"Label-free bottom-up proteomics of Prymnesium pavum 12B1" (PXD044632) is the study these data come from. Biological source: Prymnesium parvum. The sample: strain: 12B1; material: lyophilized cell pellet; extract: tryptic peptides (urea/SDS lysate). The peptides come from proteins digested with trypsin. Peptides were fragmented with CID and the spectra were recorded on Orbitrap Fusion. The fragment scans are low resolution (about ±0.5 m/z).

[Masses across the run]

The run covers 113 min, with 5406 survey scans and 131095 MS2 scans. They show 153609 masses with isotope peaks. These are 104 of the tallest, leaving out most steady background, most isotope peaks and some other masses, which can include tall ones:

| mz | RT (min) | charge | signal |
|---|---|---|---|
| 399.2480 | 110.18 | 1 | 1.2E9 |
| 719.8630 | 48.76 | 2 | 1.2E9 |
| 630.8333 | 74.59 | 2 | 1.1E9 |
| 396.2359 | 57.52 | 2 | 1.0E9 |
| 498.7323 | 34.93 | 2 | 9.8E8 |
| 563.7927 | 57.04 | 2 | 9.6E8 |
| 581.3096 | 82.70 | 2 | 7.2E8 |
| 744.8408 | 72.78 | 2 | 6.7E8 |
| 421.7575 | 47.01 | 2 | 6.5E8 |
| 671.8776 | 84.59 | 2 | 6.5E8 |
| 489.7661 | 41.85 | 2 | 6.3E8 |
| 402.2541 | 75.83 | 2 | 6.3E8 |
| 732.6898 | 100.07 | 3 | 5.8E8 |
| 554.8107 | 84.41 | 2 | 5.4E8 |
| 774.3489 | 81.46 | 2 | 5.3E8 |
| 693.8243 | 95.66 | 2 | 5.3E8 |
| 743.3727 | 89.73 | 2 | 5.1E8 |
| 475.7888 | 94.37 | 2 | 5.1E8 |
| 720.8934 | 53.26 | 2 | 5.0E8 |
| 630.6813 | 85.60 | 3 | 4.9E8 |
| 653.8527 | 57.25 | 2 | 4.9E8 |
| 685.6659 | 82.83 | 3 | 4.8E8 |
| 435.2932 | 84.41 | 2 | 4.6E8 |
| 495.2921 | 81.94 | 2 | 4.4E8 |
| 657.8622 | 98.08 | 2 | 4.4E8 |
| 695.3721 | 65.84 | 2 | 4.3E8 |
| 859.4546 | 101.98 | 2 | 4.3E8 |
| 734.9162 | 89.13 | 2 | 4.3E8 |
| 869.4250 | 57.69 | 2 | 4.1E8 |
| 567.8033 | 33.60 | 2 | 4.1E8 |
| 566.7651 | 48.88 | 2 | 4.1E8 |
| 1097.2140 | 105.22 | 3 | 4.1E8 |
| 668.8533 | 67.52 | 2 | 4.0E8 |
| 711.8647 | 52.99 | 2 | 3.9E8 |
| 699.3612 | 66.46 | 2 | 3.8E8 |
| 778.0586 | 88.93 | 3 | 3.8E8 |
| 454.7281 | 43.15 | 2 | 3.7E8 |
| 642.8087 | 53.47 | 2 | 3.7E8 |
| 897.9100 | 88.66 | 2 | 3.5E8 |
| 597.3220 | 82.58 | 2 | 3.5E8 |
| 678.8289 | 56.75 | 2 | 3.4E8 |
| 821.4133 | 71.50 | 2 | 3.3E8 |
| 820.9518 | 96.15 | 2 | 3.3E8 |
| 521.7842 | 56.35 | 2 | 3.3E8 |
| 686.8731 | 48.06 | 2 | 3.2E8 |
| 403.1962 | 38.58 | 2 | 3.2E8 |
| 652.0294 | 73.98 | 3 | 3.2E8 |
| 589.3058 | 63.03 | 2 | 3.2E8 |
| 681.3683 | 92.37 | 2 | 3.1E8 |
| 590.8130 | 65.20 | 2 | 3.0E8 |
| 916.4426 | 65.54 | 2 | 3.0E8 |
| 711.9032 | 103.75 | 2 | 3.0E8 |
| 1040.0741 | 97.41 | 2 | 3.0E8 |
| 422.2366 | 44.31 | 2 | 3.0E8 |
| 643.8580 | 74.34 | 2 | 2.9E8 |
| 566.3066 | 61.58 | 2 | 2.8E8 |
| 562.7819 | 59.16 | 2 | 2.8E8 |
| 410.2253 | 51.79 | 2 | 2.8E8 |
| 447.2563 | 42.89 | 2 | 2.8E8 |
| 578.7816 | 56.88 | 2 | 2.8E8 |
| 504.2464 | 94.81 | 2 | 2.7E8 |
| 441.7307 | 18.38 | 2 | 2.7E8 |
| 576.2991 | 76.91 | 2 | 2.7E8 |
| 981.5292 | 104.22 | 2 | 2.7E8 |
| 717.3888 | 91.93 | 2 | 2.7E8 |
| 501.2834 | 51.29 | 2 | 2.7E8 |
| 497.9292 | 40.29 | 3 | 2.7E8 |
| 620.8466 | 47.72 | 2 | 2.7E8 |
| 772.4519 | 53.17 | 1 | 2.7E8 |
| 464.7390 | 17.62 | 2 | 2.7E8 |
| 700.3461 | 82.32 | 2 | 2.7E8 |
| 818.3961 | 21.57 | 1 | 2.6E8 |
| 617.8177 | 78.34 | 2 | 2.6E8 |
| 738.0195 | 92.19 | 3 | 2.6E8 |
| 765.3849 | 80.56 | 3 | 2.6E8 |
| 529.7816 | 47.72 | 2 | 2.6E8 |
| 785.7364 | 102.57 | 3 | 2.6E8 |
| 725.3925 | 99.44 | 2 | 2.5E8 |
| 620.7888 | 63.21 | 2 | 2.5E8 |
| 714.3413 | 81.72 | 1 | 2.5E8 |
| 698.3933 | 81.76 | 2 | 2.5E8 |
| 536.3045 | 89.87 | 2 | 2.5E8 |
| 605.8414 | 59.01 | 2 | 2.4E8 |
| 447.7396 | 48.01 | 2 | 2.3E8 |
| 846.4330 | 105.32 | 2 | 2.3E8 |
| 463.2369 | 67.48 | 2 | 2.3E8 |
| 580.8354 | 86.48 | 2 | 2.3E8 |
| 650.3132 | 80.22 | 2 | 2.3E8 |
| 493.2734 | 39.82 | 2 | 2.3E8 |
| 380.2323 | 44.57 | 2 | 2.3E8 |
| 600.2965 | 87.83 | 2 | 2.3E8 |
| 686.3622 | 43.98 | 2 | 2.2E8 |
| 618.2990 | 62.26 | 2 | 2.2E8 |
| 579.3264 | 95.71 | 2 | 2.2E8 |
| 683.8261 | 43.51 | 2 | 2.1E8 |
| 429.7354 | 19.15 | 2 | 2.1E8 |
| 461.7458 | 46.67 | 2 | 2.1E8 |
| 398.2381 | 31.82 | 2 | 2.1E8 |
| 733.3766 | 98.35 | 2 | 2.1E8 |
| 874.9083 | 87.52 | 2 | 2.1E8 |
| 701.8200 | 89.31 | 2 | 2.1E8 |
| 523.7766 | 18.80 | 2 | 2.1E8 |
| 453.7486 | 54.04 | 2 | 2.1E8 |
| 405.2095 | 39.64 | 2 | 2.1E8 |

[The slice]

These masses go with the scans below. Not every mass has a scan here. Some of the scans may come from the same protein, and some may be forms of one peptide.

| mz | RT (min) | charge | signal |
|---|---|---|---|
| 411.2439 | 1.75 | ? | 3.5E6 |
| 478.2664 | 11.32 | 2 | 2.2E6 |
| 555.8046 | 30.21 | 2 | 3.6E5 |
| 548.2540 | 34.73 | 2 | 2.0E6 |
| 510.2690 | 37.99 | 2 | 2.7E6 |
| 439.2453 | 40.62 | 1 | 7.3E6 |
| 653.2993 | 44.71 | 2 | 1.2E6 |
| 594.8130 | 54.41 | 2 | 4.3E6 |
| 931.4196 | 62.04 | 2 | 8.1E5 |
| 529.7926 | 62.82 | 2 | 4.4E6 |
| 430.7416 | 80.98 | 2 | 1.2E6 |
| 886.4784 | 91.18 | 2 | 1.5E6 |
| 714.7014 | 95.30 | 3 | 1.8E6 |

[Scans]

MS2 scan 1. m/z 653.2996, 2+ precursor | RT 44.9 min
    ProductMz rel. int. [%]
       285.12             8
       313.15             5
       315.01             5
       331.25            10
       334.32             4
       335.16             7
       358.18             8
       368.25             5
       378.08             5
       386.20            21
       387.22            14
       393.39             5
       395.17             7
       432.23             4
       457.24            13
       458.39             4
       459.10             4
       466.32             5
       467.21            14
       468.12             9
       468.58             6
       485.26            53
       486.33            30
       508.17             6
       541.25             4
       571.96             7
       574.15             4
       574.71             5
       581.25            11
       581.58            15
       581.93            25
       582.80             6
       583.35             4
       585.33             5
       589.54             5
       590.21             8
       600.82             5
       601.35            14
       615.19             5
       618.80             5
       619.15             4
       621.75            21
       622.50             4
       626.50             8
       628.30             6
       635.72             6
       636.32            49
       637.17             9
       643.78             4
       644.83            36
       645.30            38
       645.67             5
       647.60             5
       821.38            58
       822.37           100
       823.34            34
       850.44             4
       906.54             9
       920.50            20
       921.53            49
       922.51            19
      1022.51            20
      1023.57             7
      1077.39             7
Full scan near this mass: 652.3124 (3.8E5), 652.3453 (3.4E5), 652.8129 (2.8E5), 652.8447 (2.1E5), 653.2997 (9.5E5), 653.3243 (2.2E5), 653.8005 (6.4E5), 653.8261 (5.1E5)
Suggested sequence: AASGVVPSEDDMK
Probability: 99%
Source protein: NACHT domain-containing protein (AB1Y20_011556, A0AB34IIW4)
Identified fragments: a5 = 358.18; b5-H2O = 368.25; b5 = 386.20; a6 = 457.24; b6-H2O = 467.21; b6 = 485.26; y4 = 508.17; y5-H2O = 619.15; y7 = 821.38; y8 = 920.50

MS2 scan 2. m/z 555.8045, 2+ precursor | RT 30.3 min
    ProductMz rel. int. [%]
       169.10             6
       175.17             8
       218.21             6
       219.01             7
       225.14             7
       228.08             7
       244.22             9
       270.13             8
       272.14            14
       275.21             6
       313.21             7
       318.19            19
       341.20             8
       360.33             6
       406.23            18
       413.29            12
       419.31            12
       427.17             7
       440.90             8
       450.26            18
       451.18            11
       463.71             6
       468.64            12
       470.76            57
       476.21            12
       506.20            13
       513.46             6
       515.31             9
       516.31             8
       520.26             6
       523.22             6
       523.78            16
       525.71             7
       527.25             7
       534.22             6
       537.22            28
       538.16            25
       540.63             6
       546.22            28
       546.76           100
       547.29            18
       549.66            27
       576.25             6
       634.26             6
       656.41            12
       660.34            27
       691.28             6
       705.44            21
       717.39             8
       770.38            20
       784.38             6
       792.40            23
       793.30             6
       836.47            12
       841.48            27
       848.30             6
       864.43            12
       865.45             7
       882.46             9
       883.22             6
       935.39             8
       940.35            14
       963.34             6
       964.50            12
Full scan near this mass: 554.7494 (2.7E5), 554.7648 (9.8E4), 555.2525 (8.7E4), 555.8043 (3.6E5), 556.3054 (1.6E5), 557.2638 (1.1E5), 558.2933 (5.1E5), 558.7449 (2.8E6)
Suggested sequence: VAVANHLMQK
Probability: 99%
Source protein: NACHT domain-containing protein (AB1Y20_011556, A0AB34IIW4)
Identified fragments: b3 = 270.13; y2 = 275.21; a4 = 313.21; b4 = 341.20; y3 = 406.23; y8 2+ = 470.76; y9 2+ = 506.20; p-H2O 2+ = 546.76; y5 = 656.41; b7 = 705.44; y6 = 770.38; b8 = 836.47; y7 = 841.48; b9 = 964.50

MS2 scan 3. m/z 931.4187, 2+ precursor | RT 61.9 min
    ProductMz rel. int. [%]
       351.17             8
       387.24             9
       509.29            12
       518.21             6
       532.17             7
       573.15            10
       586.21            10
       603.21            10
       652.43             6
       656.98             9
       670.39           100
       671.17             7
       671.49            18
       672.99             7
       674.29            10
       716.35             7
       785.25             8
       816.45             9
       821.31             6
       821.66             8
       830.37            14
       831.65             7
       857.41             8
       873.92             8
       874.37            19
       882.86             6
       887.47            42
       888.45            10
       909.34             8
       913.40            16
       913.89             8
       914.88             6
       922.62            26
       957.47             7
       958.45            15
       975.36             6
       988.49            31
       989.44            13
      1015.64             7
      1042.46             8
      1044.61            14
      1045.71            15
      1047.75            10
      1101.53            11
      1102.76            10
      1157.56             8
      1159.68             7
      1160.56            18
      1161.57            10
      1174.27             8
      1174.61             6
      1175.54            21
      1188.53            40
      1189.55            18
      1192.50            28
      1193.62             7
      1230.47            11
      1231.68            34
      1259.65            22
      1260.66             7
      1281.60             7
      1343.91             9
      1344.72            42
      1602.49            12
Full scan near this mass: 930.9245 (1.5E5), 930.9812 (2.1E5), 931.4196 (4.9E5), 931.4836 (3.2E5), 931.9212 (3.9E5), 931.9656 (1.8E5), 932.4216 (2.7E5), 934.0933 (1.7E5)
Suggested sequence: AEGC[+57.0215]NAASLTGC[+57.0215]PPTDLK
Probability: 99%
Source protein: NACHT domain-containing protein (AB1Y20_011556, A0AB34IIW4)
Identified fragments: b5 = 532.17; b6-NH3 = 586.21; b6 = 603.21; y6-H2O = 652.43; y13-H2O 2+ = 656.98; y6 = 670.39; b7 = 674.29; y7 = 830.37; y16 2+ = 831.65; b9-NH3 = 857.41; b9 = 874.37; y8 = 887.47; y8 isotope = 888.45; p-H2O 2+ = 922.62; b10-H2O = 957.47; b10-NH3 = 958.45; b10 = 975.36; y9 = 988.49; y9 isotope = 989.44; y10 = 1101.53; b12-H2O = 1174.61; b12-NH3 = 1175.54; y11 = 1188.53; y11 isotope = 1189.55; b12 = 1192.50; b12 isotope = 1193.62; y12 = 1259.65; y12 isotope = 1260.66

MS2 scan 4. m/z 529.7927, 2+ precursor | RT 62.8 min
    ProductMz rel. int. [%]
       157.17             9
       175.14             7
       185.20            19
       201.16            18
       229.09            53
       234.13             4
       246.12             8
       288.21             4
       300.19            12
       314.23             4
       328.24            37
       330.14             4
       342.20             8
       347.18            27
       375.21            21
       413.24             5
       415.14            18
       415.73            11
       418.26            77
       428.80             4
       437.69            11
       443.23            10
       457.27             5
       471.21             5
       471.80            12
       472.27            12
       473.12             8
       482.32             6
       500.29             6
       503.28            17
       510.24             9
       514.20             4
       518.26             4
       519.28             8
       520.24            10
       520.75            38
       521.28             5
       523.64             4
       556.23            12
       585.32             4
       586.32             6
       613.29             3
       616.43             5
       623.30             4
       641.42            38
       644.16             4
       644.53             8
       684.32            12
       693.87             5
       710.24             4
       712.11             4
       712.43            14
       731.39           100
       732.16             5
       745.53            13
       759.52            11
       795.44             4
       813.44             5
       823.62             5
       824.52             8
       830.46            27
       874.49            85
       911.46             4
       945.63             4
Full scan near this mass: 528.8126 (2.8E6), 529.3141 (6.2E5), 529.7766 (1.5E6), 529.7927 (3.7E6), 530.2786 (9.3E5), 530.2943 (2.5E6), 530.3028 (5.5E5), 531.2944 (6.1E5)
Suggested sequence: LADDLIATAR
Probability: 99%
Source protein: NACHT domain-containing protein (AB1Y20_011556, A0AB34IIW4)
Identified fragments: a2 or y1-H2O = 157.17; y1 = 175.14; b2 = 185.20; y2 = 246.12; b3 = 300.19; y3-NH3 = 330.14; y3 = 347.18; b4 = 415.14; y4 = 418.26; y8 2+ = 437.69; a5 = 500.29; b5-H2O = 510.24; p-H2O 2+ = 520.75; b6-H2O = 623.30; b6 = 641.42; y6 = 644.53; b7 = 712.43; y7 = 759.52; b8-H2O = 795.44; b8 = 813.44; y8 = 874.49; y9 = 945.63

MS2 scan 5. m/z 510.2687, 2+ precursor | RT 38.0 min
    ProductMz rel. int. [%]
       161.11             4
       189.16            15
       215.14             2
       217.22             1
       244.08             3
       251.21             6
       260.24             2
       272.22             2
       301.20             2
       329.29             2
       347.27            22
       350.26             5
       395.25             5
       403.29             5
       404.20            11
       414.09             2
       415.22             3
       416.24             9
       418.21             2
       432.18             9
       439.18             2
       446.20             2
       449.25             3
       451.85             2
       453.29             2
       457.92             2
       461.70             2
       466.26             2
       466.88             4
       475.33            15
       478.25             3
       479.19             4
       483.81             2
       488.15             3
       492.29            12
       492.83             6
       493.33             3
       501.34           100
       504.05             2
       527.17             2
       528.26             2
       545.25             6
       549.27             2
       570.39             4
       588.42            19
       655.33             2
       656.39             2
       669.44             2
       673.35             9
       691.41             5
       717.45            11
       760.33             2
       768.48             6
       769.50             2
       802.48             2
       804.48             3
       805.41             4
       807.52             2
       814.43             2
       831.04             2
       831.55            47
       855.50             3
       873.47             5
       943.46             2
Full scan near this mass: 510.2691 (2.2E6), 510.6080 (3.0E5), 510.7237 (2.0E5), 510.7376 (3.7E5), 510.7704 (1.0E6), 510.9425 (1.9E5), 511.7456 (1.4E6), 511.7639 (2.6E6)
Suggested sequence: STNELQSLK
Probability: 99%
Source protein: NACHT domain-containing protein (AB1Y20_011556, A0AB34IIW4)
Identified fragments: a2 = 161.11; b2 = 189.16; y2 = 260.24; y3 = 347.27; a4 = 404.20; b4-NH3 = 415.22; y7 2+ = 416.24; b4 = 432.18; y8 2+ = 466.88; y4 = 475.33; p-H2O 2+ = 501.34; b5 = 545.25; y5-H2O = 570.39; y5 = 588.42; b6-H2O = 655.33; b6 = 673.35; y6 = 717.45; y7-NH3 = 814.43; y7 = 831.55; b8-H2O = 855.50; b8 = 873.47

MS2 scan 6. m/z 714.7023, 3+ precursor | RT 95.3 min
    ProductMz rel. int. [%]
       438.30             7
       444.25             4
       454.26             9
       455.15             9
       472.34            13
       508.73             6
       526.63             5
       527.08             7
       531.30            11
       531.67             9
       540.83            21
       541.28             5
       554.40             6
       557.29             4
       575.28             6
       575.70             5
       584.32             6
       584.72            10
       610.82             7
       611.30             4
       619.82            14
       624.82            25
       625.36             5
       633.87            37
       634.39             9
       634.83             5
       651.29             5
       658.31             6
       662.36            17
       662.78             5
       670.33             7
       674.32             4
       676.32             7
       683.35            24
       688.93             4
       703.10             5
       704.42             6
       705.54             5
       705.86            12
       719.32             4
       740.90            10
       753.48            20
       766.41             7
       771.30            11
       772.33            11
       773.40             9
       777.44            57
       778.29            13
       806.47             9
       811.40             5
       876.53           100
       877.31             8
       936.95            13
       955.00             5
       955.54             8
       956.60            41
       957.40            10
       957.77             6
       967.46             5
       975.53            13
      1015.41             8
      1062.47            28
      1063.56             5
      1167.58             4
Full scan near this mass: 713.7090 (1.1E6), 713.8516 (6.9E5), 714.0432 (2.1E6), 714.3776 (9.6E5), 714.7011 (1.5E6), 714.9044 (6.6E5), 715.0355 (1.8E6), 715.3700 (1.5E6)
Suggested sequence: LGVQRPDWQSVVDMPSLSK
Probability: 99%
Source protein: NACHT domain-containing protein (AB1Y20_011556, A0AB34IIW4)
Identified fragments: y5 = 531.30; y10 2+ or b9-H2O 2+ = 531.67; b9 2+ = 540.83; b5 = 554.40; b10 2+ = 584.72; b11-H2O 2+ = 624.82; b11 2+ = 633.87; y6 = 662.36; b12 2+ = 683.35; y12 2+ = 688.93; b13 2+ = 740.90; b7 = 766.41; y7 = 777.44; y7 isotope = 778.29; b14 2+ = 806.47; y8 = 876.53; y16 2+ = 936.95; b17 2+ = 955.00; y9 = 975.53; y10 = 1062.47; b10 = 1167.58

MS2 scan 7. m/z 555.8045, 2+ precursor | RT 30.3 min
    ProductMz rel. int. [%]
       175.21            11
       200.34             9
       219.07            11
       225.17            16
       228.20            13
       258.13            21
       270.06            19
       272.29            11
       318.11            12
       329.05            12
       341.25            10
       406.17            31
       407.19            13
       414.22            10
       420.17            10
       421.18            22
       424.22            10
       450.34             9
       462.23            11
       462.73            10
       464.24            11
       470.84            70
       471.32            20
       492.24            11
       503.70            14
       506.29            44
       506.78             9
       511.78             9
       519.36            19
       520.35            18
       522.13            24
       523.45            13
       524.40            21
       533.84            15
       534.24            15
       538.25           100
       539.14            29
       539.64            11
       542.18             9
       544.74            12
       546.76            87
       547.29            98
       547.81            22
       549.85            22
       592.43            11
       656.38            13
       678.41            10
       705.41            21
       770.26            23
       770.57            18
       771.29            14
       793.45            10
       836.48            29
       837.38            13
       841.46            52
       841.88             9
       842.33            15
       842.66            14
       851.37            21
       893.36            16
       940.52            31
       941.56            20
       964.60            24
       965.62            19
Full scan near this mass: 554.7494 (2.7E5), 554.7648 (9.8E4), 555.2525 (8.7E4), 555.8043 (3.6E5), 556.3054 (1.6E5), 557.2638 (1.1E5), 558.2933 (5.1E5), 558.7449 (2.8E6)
The same precursor as scan 2 and at about the same time. Shared peaks include that scan's b8, b9, y3, y5, y6, y7, y8 2+ and y9 2+.
Suggested sequence: VAVANHLMQK
Probability: 99%
Source protein: NACHT domain-containing protein (AB1Y20_011556, A0AB34IIW4)
Identified fragments: y2-NH3 = 258.13; b3 = 270.06; b4 = 341.25; y3 = 406.17; y8 2+ = 470.84; y9 2+ = 506.29; y4 = 519.36; p-H2O 2+ = 547.29; b6 = 592.43; y5 = 656.38; b7 = 705.41; y6 = 770.26; b8 = 836.48; b8 isotope = 837.38; y7 = 841.46; y8 = 940.52; y8 isotope = 941.56; b9 = 964.60

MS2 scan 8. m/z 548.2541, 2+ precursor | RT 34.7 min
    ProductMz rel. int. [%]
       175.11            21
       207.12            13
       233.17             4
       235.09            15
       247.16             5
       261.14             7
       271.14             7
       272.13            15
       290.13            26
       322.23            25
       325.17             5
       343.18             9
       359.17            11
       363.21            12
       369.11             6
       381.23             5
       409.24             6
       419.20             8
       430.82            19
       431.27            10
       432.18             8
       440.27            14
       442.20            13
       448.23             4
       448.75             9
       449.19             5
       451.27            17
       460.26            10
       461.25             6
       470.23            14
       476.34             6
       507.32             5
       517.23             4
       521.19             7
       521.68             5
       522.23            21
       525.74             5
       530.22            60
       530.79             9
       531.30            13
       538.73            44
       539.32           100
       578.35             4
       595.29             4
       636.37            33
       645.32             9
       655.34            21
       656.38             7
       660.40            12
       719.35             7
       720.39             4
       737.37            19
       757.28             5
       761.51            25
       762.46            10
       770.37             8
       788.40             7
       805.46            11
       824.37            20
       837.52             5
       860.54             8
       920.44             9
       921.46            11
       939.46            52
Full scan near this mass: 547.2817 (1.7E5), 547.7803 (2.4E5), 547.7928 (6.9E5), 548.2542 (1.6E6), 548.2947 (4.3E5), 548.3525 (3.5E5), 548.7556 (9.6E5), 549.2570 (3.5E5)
Suggested sequence: GVDSTNAEFR
Probability: 99%
Source protein: NACHT domain-containing protein (AB1Y20_011556, A0AB34IIW4)
Identified fragments: y1 = 175.11; b3 = 272.13; y2 = 322.23; b4 = 359.17; y6 2+ = 369.11; b5-H2O = 442.20; y3 = 451.27; b5 = 460.26; y8 2+ = 470.23; y4 = 522.23; p-H2O 2+ = 539.32; y5 = 636.37; b7 = 645.32; y6-H2O = 719.35; y6 = 737.37; b8-NH3 = 757.28; y7 = 824.37; b9 or y8-H2O = 921.46; y8 = 939.46

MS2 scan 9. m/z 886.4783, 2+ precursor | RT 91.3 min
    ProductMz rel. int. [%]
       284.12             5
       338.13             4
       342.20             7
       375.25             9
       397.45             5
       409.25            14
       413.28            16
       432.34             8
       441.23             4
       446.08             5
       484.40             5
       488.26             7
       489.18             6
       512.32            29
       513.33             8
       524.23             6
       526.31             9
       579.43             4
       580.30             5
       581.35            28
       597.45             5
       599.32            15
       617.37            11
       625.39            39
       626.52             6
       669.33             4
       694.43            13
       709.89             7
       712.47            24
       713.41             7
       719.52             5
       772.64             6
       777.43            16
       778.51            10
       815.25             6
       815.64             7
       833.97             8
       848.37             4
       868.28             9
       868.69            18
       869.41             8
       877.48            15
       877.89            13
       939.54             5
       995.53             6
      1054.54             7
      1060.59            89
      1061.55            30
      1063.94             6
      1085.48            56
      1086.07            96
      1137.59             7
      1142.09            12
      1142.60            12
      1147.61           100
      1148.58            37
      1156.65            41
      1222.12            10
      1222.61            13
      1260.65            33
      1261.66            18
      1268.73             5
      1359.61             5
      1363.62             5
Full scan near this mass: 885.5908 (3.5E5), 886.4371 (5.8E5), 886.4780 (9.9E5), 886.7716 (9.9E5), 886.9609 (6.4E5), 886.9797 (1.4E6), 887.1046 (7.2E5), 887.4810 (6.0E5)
Suggested sequence: VEIAVISPDAPTGIAYR
Probability: 99%
Source protein: NACHT domain-containing protein (AB1Y20_011556, A0AB34IIW4)
Identified fragments: y2 = 338.13; b3 = 342.20; y3 = 409.25; b4 = 413.28; a5 = 484.40; b5 = 512.32; b5 isotope = 513.33; y5 = 579.43; a6 = 597.45; b6 = 625.39; b6 isotope = 626.52; b7-H2O = 694.43; b7 = 712.47; b7 isotope = 713.41; y15 2+ = 772.64; y7 = 777.43; y7 isotope = 778.51; y8 = 848.37; p-H2O 2+ = 877.48; b10 = 995.53; y10 = 1060.59; y10 isotope = 1061.55; y11 = 1147.61; y11 isotope = 1148.58; y12 = 1260.65; y12 isotope = 1261.66; y13 = 1359.61

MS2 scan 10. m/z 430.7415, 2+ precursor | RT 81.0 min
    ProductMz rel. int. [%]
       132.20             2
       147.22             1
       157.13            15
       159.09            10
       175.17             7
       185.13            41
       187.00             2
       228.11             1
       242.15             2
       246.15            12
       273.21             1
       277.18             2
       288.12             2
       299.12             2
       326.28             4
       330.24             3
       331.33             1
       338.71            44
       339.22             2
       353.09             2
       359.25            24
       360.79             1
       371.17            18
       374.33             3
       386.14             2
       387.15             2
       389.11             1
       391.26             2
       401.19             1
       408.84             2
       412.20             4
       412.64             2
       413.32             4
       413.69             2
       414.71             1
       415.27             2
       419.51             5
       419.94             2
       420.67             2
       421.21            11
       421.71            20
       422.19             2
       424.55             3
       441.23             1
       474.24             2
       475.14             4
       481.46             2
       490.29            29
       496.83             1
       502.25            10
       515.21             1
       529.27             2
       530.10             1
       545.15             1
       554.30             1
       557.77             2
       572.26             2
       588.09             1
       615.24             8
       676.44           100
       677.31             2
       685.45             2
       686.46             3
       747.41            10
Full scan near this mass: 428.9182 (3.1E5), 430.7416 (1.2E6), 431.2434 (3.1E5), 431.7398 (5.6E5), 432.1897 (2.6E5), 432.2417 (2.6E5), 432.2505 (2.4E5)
Suggested sequence: LAWMIAR
Probability: 99%
Source protein: NACHT domain-containing protein (AB1Y20_011556, A0AB34IIW4)
Identified fragments: a2 or y1-H2O = 157.13; imm(W) = 159.09; y1 = 175.17; b2 = 185.13; y2 = 246.15; y5 2+ = 338.71; y3 = 359.25; b3 = 371.17; y6 2+ = 374.33; p-H2O 2+ = 421.71; a4 = 474.24; y4 = 490.29; b4 = 502.25; b5 = 615.24; y5 = 676.44; y5 isotope = 677.31; b6 = 686.46; y6 = 747.41

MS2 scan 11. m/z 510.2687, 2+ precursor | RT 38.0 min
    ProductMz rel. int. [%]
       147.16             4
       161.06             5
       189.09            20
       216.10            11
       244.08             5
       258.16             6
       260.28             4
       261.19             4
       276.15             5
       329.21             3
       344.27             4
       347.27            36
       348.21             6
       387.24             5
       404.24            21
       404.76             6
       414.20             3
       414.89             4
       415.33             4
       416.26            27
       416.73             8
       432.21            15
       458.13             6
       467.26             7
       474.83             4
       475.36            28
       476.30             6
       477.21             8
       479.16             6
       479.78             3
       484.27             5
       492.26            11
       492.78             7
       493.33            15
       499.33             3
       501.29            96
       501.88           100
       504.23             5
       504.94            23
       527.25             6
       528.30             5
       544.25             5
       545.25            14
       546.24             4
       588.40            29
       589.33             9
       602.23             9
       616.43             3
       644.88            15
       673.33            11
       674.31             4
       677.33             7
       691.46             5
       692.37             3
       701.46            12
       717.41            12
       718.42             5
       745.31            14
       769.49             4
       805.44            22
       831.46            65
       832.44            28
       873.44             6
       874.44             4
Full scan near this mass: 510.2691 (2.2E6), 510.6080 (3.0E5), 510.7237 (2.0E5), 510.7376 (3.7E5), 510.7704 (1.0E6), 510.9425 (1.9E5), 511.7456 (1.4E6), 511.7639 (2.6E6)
Same precursor as scan 5 and at about the same time. Shared peaks include that scan's b8, y2, y3, y4, y5, y6, y7 and y7 2+.
Suggested sequence: STNELQSLK
Probability: 99%
Source protein: NACHT domain-containing protein (AB1Y20_011556, A0AB34IIW4)
Identified fragments: y1 = 147.16; a2 = 161.06; b2 = 189.09; y2 = 260.28; y3-H2O = 329.21; y3 = 347.27; a4 = 404.24; b4-H2O = 414.20; y7 2+ = 416.26; b4 = 432.21; y4 = 475.36; y4 isotope = 476.30; p-H2O 2+ = 501.29; b5-H2O = 527.25; b5 = 545.25; b5 isotope = 546.24; y5 = 588.40; y5 isotope = 589.33; b6 = 673.33; b6 isotope = 674.31; y6 = 717.41; y6 isotope = 718.42; y7 = 831.46; y7 isotope = 832.44; b8 = 873.44; b8 isotope = 874.44

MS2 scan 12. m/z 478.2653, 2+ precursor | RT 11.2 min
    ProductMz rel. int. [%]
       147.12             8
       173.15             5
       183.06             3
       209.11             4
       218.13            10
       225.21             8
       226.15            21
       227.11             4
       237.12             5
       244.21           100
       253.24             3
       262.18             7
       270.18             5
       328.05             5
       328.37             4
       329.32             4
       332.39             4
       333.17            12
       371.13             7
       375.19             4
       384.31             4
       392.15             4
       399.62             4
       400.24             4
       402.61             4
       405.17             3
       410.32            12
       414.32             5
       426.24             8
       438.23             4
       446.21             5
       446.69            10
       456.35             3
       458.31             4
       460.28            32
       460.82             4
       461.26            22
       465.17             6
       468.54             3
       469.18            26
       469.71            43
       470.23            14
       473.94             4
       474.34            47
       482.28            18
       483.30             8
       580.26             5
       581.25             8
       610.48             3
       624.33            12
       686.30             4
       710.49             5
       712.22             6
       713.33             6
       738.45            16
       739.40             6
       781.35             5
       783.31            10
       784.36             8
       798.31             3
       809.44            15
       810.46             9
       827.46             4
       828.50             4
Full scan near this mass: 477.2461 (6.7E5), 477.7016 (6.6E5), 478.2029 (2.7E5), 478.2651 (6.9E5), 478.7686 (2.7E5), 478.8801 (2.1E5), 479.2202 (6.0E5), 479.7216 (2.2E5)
Suggested sequence: RLPDAGQAK
Probability: 95%
Source protein: NACHT domain-containing protein (AB1Y20_011556, A0AB34IIW4)
Identified fragments: y1 = 147.12; y2 = 218.13; b2-NH3 = 253.24; b2 = 270.18; y8 2+ = 400.24; b4-NH3 = 465.17; p-H2O 2+ = 469.71; y5 = 474.34; b4 = 482.28; b6 = 610.48; y7 = 686.30; b7 = 738.45; b7 isotope = 739.40; b8 = 809.44; b8 isotope = 810.46

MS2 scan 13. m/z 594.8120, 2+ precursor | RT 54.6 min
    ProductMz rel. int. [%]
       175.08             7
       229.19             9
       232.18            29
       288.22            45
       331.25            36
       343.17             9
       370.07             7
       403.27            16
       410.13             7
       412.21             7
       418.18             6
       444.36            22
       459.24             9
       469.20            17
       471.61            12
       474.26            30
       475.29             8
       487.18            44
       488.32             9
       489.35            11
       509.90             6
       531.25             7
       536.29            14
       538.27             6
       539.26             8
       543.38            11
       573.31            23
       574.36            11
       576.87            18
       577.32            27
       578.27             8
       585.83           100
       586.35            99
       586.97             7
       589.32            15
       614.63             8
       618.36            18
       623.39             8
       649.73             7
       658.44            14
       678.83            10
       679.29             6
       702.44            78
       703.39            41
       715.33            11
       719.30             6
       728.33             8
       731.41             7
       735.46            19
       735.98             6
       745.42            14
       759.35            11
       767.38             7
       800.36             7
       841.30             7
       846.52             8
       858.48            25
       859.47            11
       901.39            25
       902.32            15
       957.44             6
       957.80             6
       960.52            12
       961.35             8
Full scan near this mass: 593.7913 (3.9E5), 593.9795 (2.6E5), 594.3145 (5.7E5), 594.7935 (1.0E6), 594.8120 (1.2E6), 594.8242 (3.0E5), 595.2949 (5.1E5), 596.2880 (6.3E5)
Suggested sequence: IDNSTDVLVGR
Probability: 99%
Source protein: NACHT domain-containing protein (AB1Y20_011556, A0AB34IIW4)
Identified fragments: y1 = 175.08; b2 = 229.19; y2 = 232.18; y3 = 331.25; b3 = 343.17; b4-H2O = 412.21; y4 = 444.36; b5 = 531.25; y10 2+ = 538.27; y5 = 543.38; p-H2O 2+ = 585.83; a6 = 618.36; y6 = 658.44; b7-NH3 = 728.33; b7 = 745.42; y7 = 759.35; y8 = 846.52; b8 = 858.48; b8 isotope = 859.47; b9 = 957.44; y9 = 960.52; y9 isotope = 961.35

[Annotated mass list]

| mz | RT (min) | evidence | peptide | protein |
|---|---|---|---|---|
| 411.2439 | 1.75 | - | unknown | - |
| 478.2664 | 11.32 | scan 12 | RLPDAGQAK | NACHT domain-containing protein (A0AB34IIW4) |
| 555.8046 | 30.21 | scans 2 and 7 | VAVANHLMQK | NACHT domain-containing protein (A0AB34IIW4) |
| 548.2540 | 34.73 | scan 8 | GVDSTNAEFR | NACHT domain-containing protein (A0AB34IIW4) |
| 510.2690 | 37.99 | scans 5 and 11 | STNELQSLK | NACHT domain-containing protein (A0AB34IIW4) |
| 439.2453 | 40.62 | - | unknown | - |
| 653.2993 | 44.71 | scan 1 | AASGVVPSEDDMK | NACHT domain-containing protein (A0AB34IIW4) |
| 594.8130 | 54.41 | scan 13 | IDNSTDVLVGR | NACHT domain-containing protein (A0AB34IIW4) |
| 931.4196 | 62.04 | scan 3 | AEGC[+57.0215]NAASLTGC[+57.0215]PPTDLK | NACHT domain-containing protein (A0AB34IIW4) |
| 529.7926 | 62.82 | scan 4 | LADDLIATAR | NACHT domain-containing protein (A0AB34IIW4) |
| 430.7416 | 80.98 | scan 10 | LAWMIAR | NACHT domain-containing protein (A0AB34IIW4) |
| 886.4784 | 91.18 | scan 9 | VEIAVISPDAPTGIAYR | NACHT domain-containing protein (A0AB34IIW4) |
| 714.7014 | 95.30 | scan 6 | LGVQRPDWQSVVDMPSLSK | NACHT domain-containing protein (A0AB34IIW4) |

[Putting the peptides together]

- Scans 1, 2, 3, 4, 5, 6, 7, 8, 9, 10, 11, 12 and 13: 11 peptides of NACHT domain-containing protein (AB1Y20_011556, A0AB34IIW4). These scans cover residues 22-38, 45-65, 247-265, 554-562, 571-580, 743-751, 819-828, 848-865, 925-937 and 975-981 of its 1236 residues.